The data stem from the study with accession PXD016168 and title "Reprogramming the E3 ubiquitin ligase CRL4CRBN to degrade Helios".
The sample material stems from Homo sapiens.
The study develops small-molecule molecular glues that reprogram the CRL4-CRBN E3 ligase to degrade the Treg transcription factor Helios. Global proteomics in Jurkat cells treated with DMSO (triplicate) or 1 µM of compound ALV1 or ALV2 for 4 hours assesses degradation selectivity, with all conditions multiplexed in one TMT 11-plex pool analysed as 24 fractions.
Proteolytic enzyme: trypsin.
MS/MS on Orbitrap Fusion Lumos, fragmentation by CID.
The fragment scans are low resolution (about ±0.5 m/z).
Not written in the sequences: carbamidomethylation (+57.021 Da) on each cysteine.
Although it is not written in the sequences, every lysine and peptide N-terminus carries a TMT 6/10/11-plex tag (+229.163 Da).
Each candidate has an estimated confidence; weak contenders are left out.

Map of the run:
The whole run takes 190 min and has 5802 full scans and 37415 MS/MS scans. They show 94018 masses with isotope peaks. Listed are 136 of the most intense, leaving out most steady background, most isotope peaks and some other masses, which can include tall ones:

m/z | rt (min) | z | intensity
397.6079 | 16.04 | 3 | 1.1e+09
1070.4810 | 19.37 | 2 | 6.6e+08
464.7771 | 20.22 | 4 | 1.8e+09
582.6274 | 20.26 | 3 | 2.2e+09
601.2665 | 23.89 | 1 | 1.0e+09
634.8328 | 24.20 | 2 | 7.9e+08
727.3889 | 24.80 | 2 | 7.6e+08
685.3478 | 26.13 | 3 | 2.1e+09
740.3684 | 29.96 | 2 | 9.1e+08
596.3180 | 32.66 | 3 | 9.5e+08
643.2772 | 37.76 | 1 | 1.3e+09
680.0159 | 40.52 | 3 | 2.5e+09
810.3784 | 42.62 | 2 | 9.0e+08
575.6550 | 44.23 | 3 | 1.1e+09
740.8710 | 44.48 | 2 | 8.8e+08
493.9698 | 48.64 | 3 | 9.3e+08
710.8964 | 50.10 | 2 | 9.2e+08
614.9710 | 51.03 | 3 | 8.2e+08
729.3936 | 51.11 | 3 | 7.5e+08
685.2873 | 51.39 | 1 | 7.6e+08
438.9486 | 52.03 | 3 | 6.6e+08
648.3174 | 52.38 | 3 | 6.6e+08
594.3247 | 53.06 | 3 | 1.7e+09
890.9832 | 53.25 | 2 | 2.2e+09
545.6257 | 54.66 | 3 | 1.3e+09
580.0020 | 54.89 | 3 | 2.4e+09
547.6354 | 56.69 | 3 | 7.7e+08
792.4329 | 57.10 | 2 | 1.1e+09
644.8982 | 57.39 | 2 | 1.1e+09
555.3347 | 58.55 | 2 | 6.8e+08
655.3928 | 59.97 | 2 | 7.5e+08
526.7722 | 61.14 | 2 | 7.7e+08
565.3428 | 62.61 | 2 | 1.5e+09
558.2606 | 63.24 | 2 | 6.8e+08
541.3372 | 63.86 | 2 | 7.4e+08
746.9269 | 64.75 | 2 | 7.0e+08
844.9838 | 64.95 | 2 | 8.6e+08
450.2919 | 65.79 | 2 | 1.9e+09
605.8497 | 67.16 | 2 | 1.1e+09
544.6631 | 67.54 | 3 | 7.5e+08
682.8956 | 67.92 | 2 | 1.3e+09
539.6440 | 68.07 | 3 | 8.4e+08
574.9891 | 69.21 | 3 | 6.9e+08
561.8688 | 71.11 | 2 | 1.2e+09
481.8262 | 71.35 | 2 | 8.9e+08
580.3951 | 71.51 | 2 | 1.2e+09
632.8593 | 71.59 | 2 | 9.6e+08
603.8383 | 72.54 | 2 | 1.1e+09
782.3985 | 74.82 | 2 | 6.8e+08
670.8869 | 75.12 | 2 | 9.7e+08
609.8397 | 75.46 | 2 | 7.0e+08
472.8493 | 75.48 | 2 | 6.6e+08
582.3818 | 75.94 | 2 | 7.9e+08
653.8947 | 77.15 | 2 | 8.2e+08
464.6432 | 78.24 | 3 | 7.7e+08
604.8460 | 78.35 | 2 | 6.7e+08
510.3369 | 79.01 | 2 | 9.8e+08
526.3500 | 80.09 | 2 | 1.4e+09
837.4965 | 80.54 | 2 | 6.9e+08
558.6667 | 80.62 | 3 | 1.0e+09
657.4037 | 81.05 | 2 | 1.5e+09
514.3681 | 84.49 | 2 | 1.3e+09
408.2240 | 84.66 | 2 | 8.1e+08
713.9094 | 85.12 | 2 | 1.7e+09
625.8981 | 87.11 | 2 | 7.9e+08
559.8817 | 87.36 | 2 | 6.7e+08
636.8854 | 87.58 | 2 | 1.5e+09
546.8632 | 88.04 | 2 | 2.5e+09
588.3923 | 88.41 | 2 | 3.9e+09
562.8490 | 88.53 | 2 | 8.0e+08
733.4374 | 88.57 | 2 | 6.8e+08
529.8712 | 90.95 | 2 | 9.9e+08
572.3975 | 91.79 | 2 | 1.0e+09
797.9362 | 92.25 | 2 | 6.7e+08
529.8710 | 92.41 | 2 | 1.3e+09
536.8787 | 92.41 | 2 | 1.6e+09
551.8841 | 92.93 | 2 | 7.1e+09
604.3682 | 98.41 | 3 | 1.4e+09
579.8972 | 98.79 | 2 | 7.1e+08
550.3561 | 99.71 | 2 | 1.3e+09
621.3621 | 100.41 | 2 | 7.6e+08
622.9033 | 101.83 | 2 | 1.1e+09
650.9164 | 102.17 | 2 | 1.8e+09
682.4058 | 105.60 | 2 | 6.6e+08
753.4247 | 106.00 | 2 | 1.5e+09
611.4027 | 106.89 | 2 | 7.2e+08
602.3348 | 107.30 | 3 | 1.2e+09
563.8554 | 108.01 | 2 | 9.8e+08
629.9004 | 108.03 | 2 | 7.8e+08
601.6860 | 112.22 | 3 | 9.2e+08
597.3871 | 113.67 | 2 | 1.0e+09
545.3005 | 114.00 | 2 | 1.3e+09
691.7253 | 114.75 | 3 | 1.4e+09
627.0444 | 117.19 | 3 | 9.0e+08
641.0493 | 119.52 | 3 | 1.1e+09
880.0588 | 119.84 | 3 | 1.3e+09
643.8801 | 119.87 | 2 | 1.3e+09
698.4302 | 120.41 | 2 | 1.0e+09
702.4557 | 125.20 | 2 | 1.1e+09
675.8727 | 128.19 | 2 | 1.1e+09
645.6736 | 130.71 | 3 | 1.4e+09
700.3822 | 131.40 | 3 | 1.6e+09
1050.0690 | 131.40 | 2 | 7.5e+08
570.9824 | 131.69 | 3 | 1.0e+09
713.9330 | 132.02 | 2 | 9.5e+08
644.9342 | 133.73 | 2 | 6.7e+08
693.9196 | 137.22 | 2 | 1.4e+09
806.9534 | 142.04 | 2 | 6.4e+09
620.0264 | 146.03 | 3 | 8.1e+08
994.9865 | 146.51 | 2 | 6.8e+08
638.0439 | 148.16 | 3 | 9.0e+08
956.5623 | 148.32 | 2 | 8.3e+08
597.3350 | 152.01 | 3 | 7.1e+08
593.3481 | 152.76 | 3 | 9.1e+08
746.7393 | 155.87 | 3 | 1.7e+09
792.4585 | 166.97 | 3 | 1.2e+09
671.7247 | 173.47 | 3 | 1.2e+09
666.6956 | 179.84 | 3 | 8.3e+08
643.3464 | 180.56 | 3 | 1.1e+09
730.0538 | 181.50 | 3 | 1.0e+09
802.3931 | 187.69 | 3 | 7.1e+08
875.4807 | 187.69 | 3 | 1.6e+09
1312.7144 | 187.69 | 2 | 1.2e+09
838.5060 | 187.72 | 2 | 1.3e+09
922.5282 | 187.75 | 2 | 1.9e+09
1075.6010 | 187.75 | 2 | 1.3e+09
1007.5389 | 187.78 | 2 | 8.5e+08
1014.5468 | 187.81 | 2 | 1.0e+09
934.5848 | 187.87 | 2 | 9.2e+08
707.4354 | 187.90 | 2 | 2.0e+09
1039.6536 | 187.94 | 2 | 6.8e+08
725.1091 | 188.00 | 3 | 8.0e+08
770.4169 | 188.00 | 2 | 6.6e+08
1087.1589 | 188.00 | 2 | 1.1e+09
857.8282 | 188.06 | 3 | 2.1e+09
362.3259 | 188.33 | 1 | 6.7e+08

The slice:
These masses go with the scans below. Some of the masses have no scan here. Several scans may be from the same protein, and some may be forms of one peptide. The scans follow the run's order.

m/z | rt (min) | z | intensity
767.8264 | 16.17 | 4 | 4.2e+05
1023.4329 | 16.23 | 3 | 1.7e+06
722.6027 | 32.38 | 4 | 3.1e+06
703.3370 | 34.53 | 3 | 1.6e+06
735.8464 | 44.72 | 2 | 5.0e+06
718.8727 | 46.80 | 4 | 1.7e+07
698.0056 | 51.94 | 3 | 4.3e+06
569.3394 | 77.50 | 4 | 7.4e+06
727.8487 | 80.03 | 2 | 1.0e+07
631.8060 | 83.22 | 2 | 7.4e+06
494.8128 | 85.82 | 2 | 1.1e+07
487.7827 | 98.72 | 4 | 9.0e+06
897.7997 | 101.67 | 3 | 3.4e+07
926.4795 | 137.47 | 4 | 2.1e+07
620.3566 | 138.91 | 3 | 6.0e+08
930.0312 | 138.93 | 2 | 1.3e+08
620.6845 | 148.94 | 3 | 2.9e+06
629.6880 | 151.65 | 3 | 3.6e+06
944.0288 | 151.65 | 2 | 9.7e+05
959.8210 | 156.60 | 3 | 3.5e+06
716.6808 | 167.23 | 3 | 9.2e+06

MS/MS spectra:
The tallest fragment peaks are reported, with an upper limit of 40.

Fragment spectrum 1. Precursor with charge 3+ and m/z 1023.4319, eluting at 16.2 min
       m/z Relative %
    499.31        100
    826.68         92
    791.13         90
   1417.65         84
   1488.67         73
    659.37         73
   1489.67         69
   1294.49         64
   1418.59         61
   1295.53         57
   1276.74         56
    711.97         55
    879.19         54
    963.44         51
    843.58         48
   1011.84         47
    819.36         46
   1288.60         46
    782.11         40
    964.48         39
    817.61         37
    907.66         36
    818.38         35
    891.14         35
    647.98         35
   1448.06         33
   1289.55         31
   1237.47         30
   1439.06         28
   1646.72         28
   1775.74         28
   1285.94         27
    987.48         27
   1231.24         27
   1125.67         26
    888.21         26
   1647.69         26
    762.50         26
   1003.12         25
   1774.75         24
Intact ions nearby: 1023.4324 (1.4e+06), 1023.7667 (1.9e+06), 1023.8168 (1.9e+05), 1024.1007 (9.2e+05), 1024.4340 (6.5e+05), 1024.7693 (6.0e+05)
Top hit: STGGGGGDGGGGGGGAEAGTGAGGGCGSCCPGGLR
Probability correct: 90%
Protein: Zinc finger protein 282 (ZNF282, Q9UDV7)
What each peak is: 499.31 (y(5)) | 826.68 (y(18)^2+) | 791.13 (y(17)^2+) | 1417.65 (b(17)) | 1488.67 (b(18)) | 659.37 (y(6)) | 1489.67 (b(18) isotope) | 1294.49 (y(13)) | 1418.59 (b(17) isotope) | 1295.53 (y(13) isotope) | 1276.74 (b(30)-18^2+) | 711.97 (y(15)^2+) | 879.19 (b(22)-18^2+) | 963.44 (y(9)) | 843.58 (b(21)-18^2+) | 1011.84 (y(23)^2+) | 819.36 (y(7)) | 1288.60 (b(16)) | 964.48 (y(9) isotope) | 907.66 (b(23)-18^2+) | 891.14 (y(19)^2+) | 647.98 (y(13)^2+) | 1448.06 (b(34)^2+) | 1289.55 (b(16) isotope) | 1237.47 (y(12)) | 1439.06 (b(34)-18^2+ or b(34)-17^2+) | 1646.72 (b(20)) | 1775.74 (b(22) isotope) | 1285.94 (b(30)^2+) | 1125.67 (b(28)^2+) | 888.21 (b(22)^2+) | 1647.69 (b(20) isotope) | 762.50 (y(16)^2+) | 1003.12 (y(23)-18^2+) | 1774.75 (b(22))

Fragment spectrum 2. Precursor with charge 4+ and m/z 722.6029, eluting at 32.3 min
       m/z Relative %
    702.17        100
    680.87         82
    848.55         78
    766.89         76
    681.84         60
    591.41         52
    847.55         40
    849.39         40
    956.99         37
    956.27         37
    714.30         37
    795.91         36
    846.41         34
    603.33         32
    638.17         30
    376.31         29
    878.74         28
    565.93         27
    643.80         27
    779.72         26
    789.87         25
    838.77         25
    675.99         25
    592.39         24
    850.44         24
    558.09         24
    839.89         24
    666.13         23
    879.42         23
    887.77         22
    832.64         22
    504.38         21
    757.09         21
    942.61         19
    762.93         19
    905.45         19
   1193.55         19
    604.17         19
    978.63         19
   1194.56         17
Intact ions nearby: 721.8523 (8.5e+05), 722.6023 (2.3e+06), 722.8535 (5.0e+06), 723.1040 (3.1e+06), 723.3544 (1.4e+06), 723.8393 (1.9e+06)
Top hit: GNSDQDSFLHENSLHQEESQK
Probability correct: 99%
Protein: Oxidation resistance protein 1 (OXR1, Q8N573)
What each peak is: 591.41 (y(3)) | 956.27 (b(15)^2+) | 846.41 (b(6)) | 603.33 (b(4)) | 376.31 (y(1)) | 565.93 (y(12)^3+) | 779.72 (y(11)^2+) | 592.39 (y(3) isotope) | 558.09 (y(7)^2+) | 666.13 (b(10)^2+) | 887.77 (b(14)^2+) | 504.38 (y(2)) | 905.45 (a(7)) | 1193.55 (b(9)) | 1194.56 (b(9) isotope)

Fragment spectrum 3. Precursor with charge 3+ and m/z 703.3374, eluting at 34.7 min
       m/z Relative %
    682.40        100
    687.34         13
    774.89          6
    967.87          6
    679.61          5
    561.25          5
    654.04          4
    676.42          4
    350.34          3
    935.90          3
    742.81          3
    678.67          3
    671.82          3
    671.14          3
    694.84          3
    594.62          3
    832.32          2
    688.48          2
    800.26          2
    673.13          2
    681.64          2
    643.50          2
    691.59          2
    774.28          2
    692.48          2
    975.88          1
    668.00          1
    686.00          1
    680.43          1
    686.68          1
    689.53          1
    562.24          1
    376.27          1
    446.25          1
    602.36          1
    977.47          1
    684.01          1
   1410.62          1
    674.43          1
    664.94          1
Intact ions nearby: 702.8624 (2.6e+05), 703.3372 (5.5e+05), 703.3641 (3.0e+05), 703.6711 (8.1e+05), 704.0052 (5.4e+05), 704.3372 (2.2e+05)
Top hit: TDDLVREEVAPCM(+15.99)GDR
Probability correct: 90%
Protein: Sperm-associated antigen 5 (SPAG5, Q96R06)
What each peak is: 967.87 (b(15)^2+) | 679.61 (b(10)^2+) | 561.25 (b(3)) | 654.04 (y(5)) | 594.62 (b(8)^2+) | 562.24 (b(3) isotope)

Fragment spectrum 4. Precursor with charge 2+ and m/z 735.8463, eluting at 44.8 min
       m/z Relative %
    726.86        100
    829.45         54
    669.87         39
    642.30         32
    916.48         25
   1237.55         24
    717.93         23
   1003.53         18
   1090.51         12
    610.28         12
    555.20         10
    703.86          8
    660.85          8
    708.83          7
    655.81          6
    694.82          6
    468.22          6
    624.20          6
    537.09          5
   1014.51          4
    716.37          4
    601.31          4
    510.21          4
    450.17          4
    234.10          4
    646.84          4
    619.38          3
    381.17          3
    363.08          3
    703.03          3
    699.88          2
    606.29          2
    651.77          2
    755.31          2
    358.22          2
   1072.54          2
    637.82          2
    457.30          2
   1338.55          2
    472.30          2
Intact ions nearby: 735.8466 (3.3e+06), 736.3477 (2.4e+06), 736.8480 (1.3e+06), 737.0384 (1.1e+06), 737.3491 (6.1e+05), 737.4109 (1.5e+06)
Top hit: LEEDISSSM(+15.99)TN
Probability correct: 99%
Protein: Poly(rC)-binding protein 2 (PCBP2, Q15366)
What each peak is: 726.86 (prec-18^2+) | 829.45 (b(5)) | 642.30 (y(6)) | 916.48 (b(6)) | 1237.55 (b(9)) | 1003.53 (b(7)) | 1090.51 (b(8)) | 555.20 (y(5)) | 468.22 (y(4)) | 624.20 (y(6)-18) | 537.09 (y(5)-18) | 716.37 (b(4)) | 601.31 (b(3)) | 450.17 (y(4)-18) | 234.10 (y(2)) | 381.17 (y(3)) | 363.08 (y(3)-18) | 755.31 (y(7)) | 1072.54 (b(8)-18) | 1338.55 (b(10)) | 472.30 (b(2))

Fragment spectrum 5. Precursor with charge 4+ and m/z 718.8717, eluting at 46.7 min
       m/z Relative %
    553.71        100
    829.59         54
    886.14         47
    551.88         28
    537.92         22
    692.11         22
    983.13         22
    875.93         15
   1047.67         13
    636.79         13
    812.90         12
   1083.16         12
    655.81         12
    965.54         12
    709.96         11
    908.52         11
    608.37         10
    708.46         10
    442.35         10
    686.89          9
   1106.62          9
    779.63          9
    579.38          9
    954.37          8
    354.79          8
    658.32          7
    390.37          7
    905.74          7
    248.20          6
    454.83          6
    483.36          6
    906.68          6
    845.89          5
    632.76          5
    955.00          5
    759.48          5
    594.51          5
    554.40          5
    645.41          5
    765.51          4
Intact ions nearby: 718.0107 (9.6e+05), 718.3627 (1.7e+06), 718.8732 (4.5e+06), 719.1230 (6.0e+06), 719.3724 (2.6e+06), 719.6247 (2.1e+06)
Top hit: none found

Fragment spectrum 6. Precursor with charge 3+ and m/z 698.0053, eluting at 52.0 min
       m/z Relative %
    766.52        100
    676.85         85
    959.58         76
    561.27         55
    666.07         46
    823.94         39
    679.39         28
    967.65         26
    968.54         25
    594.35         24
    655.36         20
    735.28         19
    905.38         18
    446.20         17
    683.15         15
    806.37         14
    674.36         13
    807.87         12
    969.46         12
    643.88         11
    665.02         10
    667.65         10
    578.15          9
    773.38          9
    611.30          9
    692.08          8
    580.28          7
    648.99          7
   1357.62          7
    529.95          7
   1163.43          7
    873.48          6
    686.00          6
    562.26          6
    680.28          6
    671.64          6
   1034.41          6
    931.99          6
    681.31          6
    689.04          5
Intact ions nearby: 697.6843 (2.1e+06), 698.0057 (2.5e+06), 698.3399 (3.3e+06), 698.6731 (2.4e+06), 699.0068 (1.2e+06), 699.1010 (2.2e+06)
Relative to scan 3, the neutral mass is about 16.00 Da lighter. Shared peaks include that scan's b(3), b(8)^2+ and b(10)^2+. Shifted by that mass, divided by the ion's charge: that scan's b(15)^2+ to 959.58.
Top hit: TDDLVREEVAPCMGDR
Probability correct: 99%
Protein: Sperm-associated antigen 5 (SPAG5, Q96R06)
What each peak is: 766.52 (y(13)^2+) | 959.58 (b(15)^2+) | 561.27 (b(3)) | 823.94 (y(14)^2+) | 679.39 (b(10)^2+) | 594.35 (b(8)^2+) | 735.28 (y(6)) | 905.38 (y(8)) | 446.20 (b(2)) | 806.37 (y(7)) | 674.36 (b(4)) | 807.87 (b(12)^2+) | 643.88 (b(9)^2+) | 773.38 (b(5)) | 692.08 (prec-18^3+) | 1357.62 (b(10)) | 529.95 (b(7)^2+) | 1163.43 (y(10)) | 873.48 (b(13)^2+) | 562.26 (b(3) isotope) | 1034.41 (y(9))

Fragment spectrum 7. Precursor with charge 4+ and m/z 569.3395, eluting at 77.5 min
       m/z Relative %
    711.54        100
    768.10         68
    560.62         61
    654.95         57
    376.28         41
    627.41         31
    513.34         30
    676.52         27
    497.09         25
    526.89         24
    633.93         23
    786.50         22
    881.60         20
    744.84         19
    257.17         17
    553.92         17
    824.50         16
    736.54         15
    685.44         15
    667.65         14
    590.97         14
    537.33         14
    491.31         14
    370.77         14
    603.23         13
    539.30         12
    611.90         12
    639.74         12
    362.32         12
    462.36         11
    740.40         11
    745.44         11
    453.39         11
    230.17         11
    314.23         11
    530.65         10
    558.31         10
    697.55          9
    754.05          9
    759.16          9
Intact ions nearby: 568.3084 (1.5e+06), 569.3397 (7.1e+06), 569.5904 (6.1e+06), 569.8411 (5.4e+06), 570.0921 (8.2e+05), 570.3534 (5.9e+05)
Top hit: TIQLTHEQQLILNHK
Probability correct: 99%
Protein: F-box DNA helicase 1 (FBH1, Q8NFZ0)
What each peak is: 711.54 (b(10)^2+) | 768.10 (b(11)^2+) | 654.95 (b(9)^2+) | 376.28 (y(1)) | 627.41 (y(3)) | 513.34 (y(2)) | 676.52 (y(9)^2+) | 526.89 (b(7)^2+) | 786.50 (b(5)) | 881.60 (b(13)^2+) | 744.84 (y(10)^2+) | 257.17 (y(2)^2+) | 824.50 (b(12)^2+) | 685.44 (b(4)) | 590.97 (b(8)^2+) | 370.77 (y(4)^2+) | 611.90 (y(8)^2+) | 462.36 (b(6)^2+) | 740.40 (y(4)) | 314.23 (y(3)^2+) | 759.16 (b(11)-18^2+)

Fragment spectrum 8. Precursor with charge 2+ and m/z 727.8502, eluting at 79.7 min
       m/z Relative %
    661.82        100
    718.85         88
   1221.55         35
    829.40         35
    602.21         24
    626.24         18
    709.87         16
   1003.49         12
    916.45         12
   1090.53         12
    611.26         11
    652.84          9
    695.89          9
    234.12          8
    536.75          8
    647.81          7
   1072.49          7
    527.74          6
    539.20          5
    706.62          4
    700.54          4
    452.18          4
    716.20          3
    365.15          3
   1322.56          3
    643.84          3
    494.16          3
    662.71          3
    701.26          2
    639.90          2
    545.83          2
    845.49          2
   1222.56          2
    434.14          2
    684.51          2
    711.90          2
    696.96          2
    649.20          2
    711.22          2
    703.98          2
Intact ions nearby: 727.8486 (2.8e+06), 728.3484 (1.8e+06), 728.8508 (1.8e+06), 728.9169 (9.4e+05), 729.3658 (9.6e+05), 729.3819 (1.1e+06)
Relative to scan 4, the neutral mass is about 15.99 Da lighter. The peaks in common include that scan's b(4), b(5), b(6), b(7), b(8) and y(2). Moved by the same mass: that scan's b(9) to 1221.55, b(10) to 1322.56, y(3) to 365.15, y(4) to 452.18, y(5) to 539.20.
Top hit: LEEDISSSMTN
Probability correct: 99%
Protein: Poly(rC)-binding protein 2 (PCBP2, Q15366)
What each peak is: 718.85 (prec-18^2+) | 1221.55 (b(9)) | 829.40 (b(5)) | 626.24 (y(6)) | 1003.49 (b(7)) | 916.45 (b(6)) | 1090.53 (b(8)) | 234.12 (y(2)) | 1072.49 (b(8)-18) | 539.20 (y(5)) | 452.18 (y(4)) | 716.20 (b(4)) | 365.15 (y(3)) | 1322.56 (b(10)) | 1222.56 (b(9) isotope) | 434.14 (y(4)-18)

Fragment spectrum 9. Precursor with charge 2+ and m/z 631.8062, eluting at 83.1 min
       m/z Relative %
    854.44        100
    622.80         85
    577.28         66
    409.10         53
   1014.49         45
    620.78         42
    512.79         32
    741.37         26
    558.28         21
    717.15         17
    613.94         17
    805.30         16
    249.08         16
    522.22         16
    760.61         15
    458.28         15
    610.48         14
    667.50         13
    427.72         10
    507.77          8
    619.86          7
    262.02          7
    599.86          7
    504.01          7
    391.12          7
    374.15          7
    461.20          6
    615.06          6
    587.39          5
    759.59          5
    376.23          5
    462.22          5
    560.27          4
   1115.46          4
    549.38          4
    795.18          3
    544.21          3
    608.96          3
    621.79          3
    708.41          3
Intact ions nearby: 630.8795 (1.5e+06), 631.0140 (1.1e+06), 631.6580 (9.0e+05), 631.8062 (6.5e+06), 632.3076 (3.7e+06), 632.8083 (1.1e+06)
Top hit: NNPWLCTE
Probability correct: 99%
Protein: Septin-6 (SEPTIN6, Q14141)
What each peak is: 854.44 (b(5)) | 622.80 (prec-18^2+) | 409.10 (y(3)) | 1014.49 (b(6)) | 741.37 (b(4)) | 805.30 (y(6)) | 249.08 (y(2)) | 522.22 (y(4)) | 458.28 (b(2)) | 391.12 (y(3)-18) | 1115.46 (b(7)) | 708.41 (y(5))

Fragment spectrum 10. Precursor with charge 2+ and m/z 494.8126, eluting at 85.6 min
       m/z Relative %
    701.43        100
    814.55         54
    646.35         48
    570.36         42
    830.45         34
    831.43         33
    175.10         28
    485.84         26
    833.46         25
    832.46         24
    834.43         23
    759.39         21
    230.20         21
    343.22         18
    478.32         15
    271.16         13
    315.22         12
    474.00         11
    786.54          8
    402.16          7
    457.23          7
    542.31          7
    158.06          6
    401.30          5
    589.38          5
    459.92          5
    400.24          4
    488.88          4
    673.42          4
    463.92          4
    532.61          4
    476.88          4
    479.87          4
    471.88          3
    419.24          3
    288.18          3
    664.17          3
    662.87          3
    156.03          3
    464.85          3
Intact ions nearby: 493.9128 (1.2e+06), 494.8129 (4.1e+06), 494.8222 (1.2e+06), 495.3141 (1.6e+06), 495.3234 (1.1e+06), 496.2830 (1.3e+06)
Top hit: LGGIMLR
Probability correct: 99%
Protein: Glucocorticoid modulatory element-binding protein 1 (GMEB1, Q9Y692)
What each peak is: 701.43 (b(5)) | 814.55 (b(6)) | 646.35 (y(6)) | 570.36 (b(4)) | 175.10 (y(1)) | 485.84 (prec-18^2+) | 343.22 (b(1)) | 271.16 (y(2)-17) | 315.22 (a(1)) | 786.54 (a(6)) | 402.16 (y(3)-17) | 457.23 (b(3)) | 542.31 (a(4)) | 158.06 (y(1)-17) | 401.30 (y(3)-18) | 589.38 (y(5)) | 400.24 (b(2)) | 673.42 (a(5)) | 419.24 (y(3)) | 288.18 (y(2))

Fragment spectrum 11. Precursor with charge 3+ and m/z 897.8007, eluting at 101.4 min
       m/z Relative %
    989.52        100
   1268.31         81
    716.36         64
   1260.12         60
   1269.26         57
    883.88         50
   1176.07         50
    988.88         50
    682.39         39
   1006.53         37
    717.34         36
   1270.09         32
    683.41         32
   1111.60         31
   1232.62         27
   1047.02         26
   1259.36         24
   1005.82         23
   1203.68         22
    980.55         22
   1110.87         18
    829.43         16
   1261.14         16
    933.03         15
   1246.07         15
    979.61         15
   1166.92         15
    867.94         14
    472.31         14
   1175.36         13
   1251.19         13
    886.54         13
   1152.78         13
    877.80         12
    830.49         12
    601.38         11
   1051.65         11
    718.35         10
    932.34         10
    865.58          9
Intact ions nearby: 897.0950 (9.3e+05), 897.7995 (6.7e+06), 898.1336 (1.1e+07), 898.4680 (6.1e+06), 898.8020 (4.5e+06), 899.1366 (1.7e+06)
Relative to scan 4, this peptide measures about 1220.70 Da heavier. The peaks in common include scan 4's b(2), b(3), b(4) and b(5).
Top hit: LEEDISSSMTNSTAASRPPVTLR
Probability correct: 90%
Protein: Poly(rC)-binding protein 2 (PCBP2, Q15366)
What each peak is: 716.36 (b(4)) | 883.88 (b(15)^2+) | 988.88 (y(19)^2+) | 682.39 (y(6)) | 717.34 (b(4) isotope) | 1259.36 (b(22)^2+) | 1005.82 (b(17)^2+) | 1203.68 (b(9)-18) | 1110.87 (y(21)^2+) | 829.43 (b(5)) | 979.61 (y(9)-17 or y(19)-18^2+) | 472.31 (b(2)) | 1175.36 (y(22)^2+) | 601.38 (b(3)) | 932.34 (y(18)^2+)

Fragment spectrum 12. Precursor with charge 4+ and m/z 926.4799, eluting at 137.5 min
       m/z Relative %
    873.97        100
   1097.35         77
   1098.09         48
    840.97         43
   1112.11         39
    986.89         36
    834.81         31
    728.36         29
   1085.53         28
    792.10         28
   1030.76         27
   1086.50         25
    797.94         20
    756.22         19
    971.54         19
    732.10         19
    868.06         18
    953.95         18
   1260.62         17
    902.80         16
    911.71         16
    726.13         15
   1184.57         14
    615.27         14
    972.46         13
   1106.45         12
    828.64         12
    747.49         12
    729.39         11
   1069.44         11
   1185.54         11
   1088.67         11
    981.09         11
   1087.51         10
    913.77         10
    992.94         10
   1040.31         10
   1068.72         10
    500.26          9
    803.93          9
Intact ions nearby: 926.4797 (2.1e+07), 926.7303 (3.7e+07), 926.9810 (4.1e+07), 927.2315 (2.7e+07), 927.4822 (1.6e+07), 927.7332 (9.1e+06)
Top hit: IEIHEQEAILHNFSSTNPTQVNGSVIDEPVR
Probability correct: 90%
Protein: Proliferation marker protein Ki-67 (MKI67, P46013)
What each peak is: 1097.35 (b(17)^2+) | 728.36 (y(6)) | 1085.53 (y(10)) | 971.54 (y(9)) | 1260.62 (b(20)^2+) | 911.71 (b(22)^3+) | 1184.57 (y(11)) | 615.27 (y(5)) | 972.46 (y(9) isotope) | 729.39 (y(6) isotope) | 1185.54 (y(11) isotope) | 1040.31 (b(16)^2+ or y(28)^3+) | 500.26 (y(4))

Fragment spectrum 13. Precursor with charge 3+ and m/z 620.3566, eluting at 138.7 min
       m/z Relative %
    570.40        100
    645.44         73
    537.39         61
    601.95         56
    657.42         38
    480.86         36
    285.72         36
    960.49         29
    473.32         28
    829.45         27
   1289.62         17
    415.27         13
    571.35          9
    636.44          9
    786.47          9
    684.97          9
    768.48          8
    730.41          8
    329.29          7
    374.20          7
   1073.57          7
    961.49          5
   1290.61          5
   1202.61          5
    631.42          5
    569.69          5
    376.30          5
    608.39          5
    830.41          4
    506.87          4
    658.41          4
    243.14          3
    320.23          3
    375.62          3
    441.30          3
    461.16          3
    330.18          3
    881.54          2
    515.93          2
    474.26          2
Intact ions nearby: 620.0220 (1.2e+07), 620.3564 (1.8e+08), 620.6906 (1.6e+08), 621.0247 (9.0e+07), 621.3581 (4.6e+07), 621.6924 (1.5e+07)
Top hit: QICVVMLESPPK
Probability correct: 99%
Protein: a variant or close relative of Poly(rC)-binding protein 2 (PCBP2, Q15366)
What each peak is: 570.40 (y(3)) | 645.44 (b(9)^2+) | 537.39 (b(7)^2+) | 601.95 (b(8)^2+) | 657.42 (y(4)) | 480.86 (b(6)^2+) | 285.72 (y(3)^2+) | 960.49 (b(6)) | 473.32 (y(2)) | 829.45 (b(5)) | 1289.62 (b(9)) | 415.27 (b(5)^2+) | 571.35 (y(3) isotope) | 636.44 (b(9)-18^2+) | 786.47 (y(5)) | 684.97 (b(10)-18^2+) | 768.48 (y(5)-18) | 730.41 (b(4)) | 329.29 (y(4)^2+) | 1073.57 (b(7)) | 961.49 (b(6) isotope) | 1290.61 (b(9) isotope) | 1202.61 (b(8)) | 631.42 (b(3)) | 376.30 (y(1)) | 830.41 (b(5) isotope) | 506.87 (y(7)-18^2+) | 658.41 (y(4) isotope) | 441.30 (y(6)-18^2+) | 881.54 (y(6)-18) | 515.93 (y(7)^2+) | 474.26 (y(2) isotope)

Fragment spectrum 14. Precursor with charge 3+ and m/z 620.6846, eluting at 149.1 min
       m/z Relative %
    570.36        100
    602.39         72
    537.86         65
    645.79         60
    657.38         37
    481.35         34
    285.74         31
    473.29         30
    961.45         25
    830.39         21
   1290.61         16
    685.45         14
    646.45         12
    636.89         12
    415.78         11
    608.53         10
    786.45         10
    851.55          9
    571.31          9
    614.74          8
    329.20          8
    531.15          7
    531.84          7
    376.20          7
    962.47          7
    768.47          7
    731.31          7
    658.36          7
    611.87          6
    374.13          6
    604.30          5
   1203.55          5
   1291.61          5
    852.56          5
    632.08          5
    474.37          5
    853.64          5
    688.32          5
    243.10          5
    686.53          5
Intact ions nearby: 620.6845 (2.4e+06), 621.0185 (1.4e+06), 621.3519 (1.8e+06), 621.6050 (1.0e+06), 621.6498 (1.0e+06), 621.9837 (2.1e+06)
Relative to scan 13, this peptide measures about 0.98 Da heavier. Recurring here: scan 13's b(9)^2+, y(1), y(2), y(3), y(3)^2+, y(4), y(4)^2+ and y(5).
Top hit: Q(+0.98)ICVVMLESPPK
Probability correct: 98%
Protein: a variant or close relative of Poly(rC)-binding protein 2 (PCBP2, Q15366)
What each peak is: 570.36 (y(3)) | 602.39 (b(8)^2+) | 537.86 (b(7)^2+) | 645.79 (b(9)^2+) | 657.38 (y(4)) | 481.35 (b(6)^2+) | 285.74 (y(3)^2+) | 473.29 (y(2)) | 961.45 (b(6)) | 830.39 (b(5)) | 1290.61 (b(9)) | 685.45 (b(10)-18^2+) | 636.89 (b(9)-18^2+) | 415.78 (b(5)^2+) | 786.45 (y(5)) | 571.31 (y(3) isotope) | 329.20 (y(4)^2+) | 376.20 (y(1)) | 962.47 (b(6) isotope) | 768.47 (y(5)-18) | 731.31 (b(4)) | 658.36 (y(4) isotope) | 604.30 (a(3)) | 1203.55 (b(8)) | 1291.61 (b(9) isotope) | 474.37 (y(2) isotope)

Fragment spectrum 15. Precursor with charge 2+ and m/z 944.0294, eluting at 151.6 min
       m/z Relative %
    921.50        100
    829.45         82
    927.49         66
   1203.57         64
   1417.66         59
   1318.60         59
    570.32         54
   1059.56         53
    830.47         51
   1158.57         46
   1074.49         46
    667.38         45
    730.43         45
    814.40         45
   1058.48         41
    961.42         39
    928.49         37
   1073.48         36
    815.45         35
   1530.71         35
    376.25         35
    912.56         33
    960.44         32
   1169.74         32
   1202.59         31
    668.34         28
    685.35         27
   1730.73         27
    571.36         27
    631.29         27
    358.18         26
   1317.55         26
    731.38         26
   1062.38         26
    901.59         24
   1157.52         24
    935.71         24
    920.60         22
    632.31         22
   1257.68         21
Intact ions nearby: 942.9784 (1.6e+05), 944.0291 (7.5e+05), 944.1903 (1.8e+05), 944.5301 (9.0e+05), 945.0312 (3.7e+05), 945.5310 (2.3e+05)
Against scan 13, this peptide measures about 28.00 Da heavier. Recurring here: that scan's b(3), b(4), b(5), b(6), b(7), b(8), y(1) and y(3). Shifted by that mass: that scan's b(9) to 1317.55, y(4) to 685.35, y(5) to 814.40.
Top hit: QICVVMLES(+27.99)PPK
Probability correct: 90%
Protein: a variant or close relative of Poly(rC)-binding protein 2 (PCBP2, Q15366)
What each peak is: 829.45 (b(5)) | 927.49 (y(6)) | 570.32 (y(3)) | 830.47 (b(5) isotope) | 667.38 (y(4)-18) | 730.43 (b(4)) | 814.40 (y(5)) | 1058.48 (y(7)) | 928.49 (y(6) isotope) | 1073.48 (b(7)) | 376.25 (y(1)) | 960.44 (b(6)) | 1202.59 (b(8)) | 685.35 (y(4)) | 571.36 (y(3) isotope) | 631.29 (b(3)) | 358.18 (b(1)) | 1317.55 (b(9)) | 731.38 (b(4) isotope) | 1157.52 (y(8))

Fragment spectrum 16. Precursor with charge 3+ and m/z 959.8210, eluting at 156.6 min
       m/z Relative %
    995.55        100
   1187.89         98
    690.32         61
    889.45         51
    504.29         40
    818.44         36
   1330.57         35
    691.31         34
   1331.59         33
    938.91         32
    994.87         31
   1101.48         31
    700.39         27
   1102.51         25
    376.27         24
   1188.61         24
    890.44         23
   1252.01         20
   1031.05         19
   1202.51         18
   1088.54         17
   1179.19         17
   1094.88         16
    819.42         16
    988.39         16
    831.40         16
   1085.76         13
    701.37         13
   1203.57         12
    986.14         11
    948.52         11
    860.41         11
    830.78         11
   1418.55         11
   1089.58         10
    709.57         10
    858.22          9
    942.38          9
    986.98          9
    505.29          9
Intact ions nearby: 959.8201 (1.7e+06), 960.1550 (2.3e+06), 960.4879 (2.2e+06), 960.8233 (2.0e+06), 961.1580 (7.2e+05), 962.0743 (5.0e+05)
Top hit: DELLCQLTQSNEEQAAQWQK
Probability correct: 99%
Protein: Sperm-associated antigen 5 (SPAG5, Q96R06)
What each peak is: 1187.89 (b(18)^2+) | 690.32 (y(3)) | 889.45 (y(5)) | 504.29 (y(2)) | 818.44 (y(4)) | 1330.57 (b(9)) | 691.31 (y(3) isotope) | 1331.59 (b(9) isotope) | 994.87 (b(15)^2+) | 1101.48 (b(7)) | 700.39 (b(4)) | 1102.51 (b(7) isotope) | 376.27 (y(1)) | 890.44 (y(5) isotope) | 1252.01 (b(19)^2+) | 1202.51 (b(8) or y(18)^2+) | 1088.54 (y(7)) | 1094.88 (b(17)^2+) | 819.42 (y(4) isotope) | 988.39 (b(6)) | 831.40 (b(12)^2+) | 701.37 (b(4) isotope) | 986.14 (b(15)-18^2+) | 860.41 (b(5)) | 709.57 (b(10)^2+) | 505.29 (y(2) isotope)

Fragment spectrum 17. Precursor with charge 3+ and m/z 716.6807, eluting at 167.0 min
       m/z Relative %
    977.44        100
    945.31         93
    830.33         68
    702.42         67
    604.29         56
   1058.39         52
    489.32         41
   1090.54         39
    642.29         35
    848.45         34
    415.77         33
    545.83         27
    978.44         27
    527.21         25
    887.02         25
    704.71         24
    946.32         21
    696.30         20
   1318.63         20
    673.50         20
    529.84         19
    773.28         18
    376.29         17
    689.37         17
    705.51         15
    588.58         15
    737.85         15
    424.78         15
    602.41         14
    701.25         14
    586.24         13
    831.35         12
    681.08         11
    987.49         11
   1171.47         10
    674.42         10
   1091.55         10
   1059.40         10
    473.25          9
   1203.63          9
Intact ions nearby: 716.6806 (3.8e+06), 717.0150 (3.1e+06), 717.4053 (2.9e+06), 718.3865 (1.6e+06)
Top hit: TGSELMEILDGMDQSHR
Probability correct: 99%
Protein: Zinc finger TRAF-type-containing protein 1 (ZFTRAF1, P0DTL6)
What each peak is: 977.44 (b(7)) | 945.31 (y(8)) | 830.33 (y(7)) | 604.29 (b(4)) | 1058.39 (y(9)) | 489.32 (b(7)^2+) | 1090.54 (b(8)) | 642.29 (y(5)) | 848.45 (b(6)) | 415.77 (y(7)^2+) | 545.83 (b(8)^2+) | 978.44 (b(7) isotope) | 527.21 (y(4)) | 946.32 (y(8) isotope) | 1318.63 (b(10)) | 529.84 (y(9)^2+) | 773.28 (y(6)) | 689.37 (a(5)) | 424.78 (b(6)^2+) | 602.41 (b(9)^2+) | 586.24 (y(10)^2+ or b(4)-18) | 831.35 (y(7) isotope) | 987.49 (b(16)^2+) | 1171.47 (y(10)) | 1091.55 (b(8) isotope) | 1059.40 (y(9) isotope) | 473.25 (y(8)^2+) | 1203.63 (b(9))

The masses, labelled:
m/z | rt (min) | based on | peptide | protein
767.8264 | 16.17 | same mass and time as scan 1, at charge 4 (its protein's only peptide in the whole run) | STGGGGGDGGGGGGGAEAGTGAGGGCGSCCPGGLR | ZNF282 (rests on one peptide)
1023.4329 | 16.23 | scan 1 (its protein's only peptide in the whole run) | STGGGGGDGGGGGGGAEAGTGAGGGCGSCCPGGLR | ZNF282 (rests on one peptide)
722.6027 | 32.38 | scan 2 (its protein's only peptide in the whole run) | GNSDQDSFLHENSLHQEESQK | OXR1 (rests on one peptide)
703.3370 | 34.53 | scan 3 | TDDLVREEVAPCM(+15.99)GDR | SPAG5
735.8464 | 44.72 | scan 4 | LEEDISSSM(+15.99)TN | PCBP2
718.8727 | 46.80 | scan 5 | not assigned | -
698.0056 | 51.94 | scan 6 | TDDLVREEVAPCMGDR | SPAG5
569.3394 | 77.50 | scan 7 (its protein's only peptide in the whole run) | TIQLTHEQQLILNHK | FBH1 (rests on one peptide)
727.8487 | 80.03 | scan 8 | LEEDISSSMTN | PCBP2
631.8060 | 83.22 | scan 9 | NNPWLCTE | SEPTIN6
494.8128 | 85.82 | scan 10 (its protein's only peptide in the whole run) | LGGIMLR | GMEB1 (rests on one peptide)
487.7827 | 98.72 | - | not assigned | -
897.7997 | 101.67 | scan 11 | LEEDISSSMTNSTAASRPPVTLR | PCBP2
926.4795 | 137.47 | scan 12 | IEIHEQEAILHNFSSTNPTQVNGSVIDEPVR | MKI67
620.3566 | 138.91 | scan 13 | QICVVMLESPPK | a variant or close relative of PCBP2
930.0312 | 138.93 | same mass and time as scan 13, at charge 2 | QICVVMLESPPK | a variant or close relative of PCBP2
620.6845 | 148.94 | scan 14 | Q(+0.98)ICVVMLESPPK | a variant or close relative of PCBP2
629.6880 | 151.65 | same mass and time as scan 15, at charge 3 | QICVVMLES(+27.99)PPK | a variant or close relative of PCBP2
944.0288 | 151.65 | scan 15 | QICVVMLES(+27.99)PPK | a variant or close relative of PCBP2
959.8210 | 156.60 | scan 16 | DELLCQLTQSNEEQAAQWQK | SPAG5
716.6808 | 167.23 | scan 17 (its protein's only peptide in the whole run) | TGSELMEILDGMDQSHR | ZFTRAF1 (rests on one peptide)

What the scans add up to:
- Scans 3, 6 and 16: 2 peptides of Sperm-associated antigen 5 (SPAG5, Q96R06). These scans cover residues 166-181 and 754-773 of its 1193 residues.
- Scans 4, 8, 11, 13, 14 and 15: 3 peptides of Poly(rC)-binding protein 2 (PCBP2, Q15366) or of its close relatives.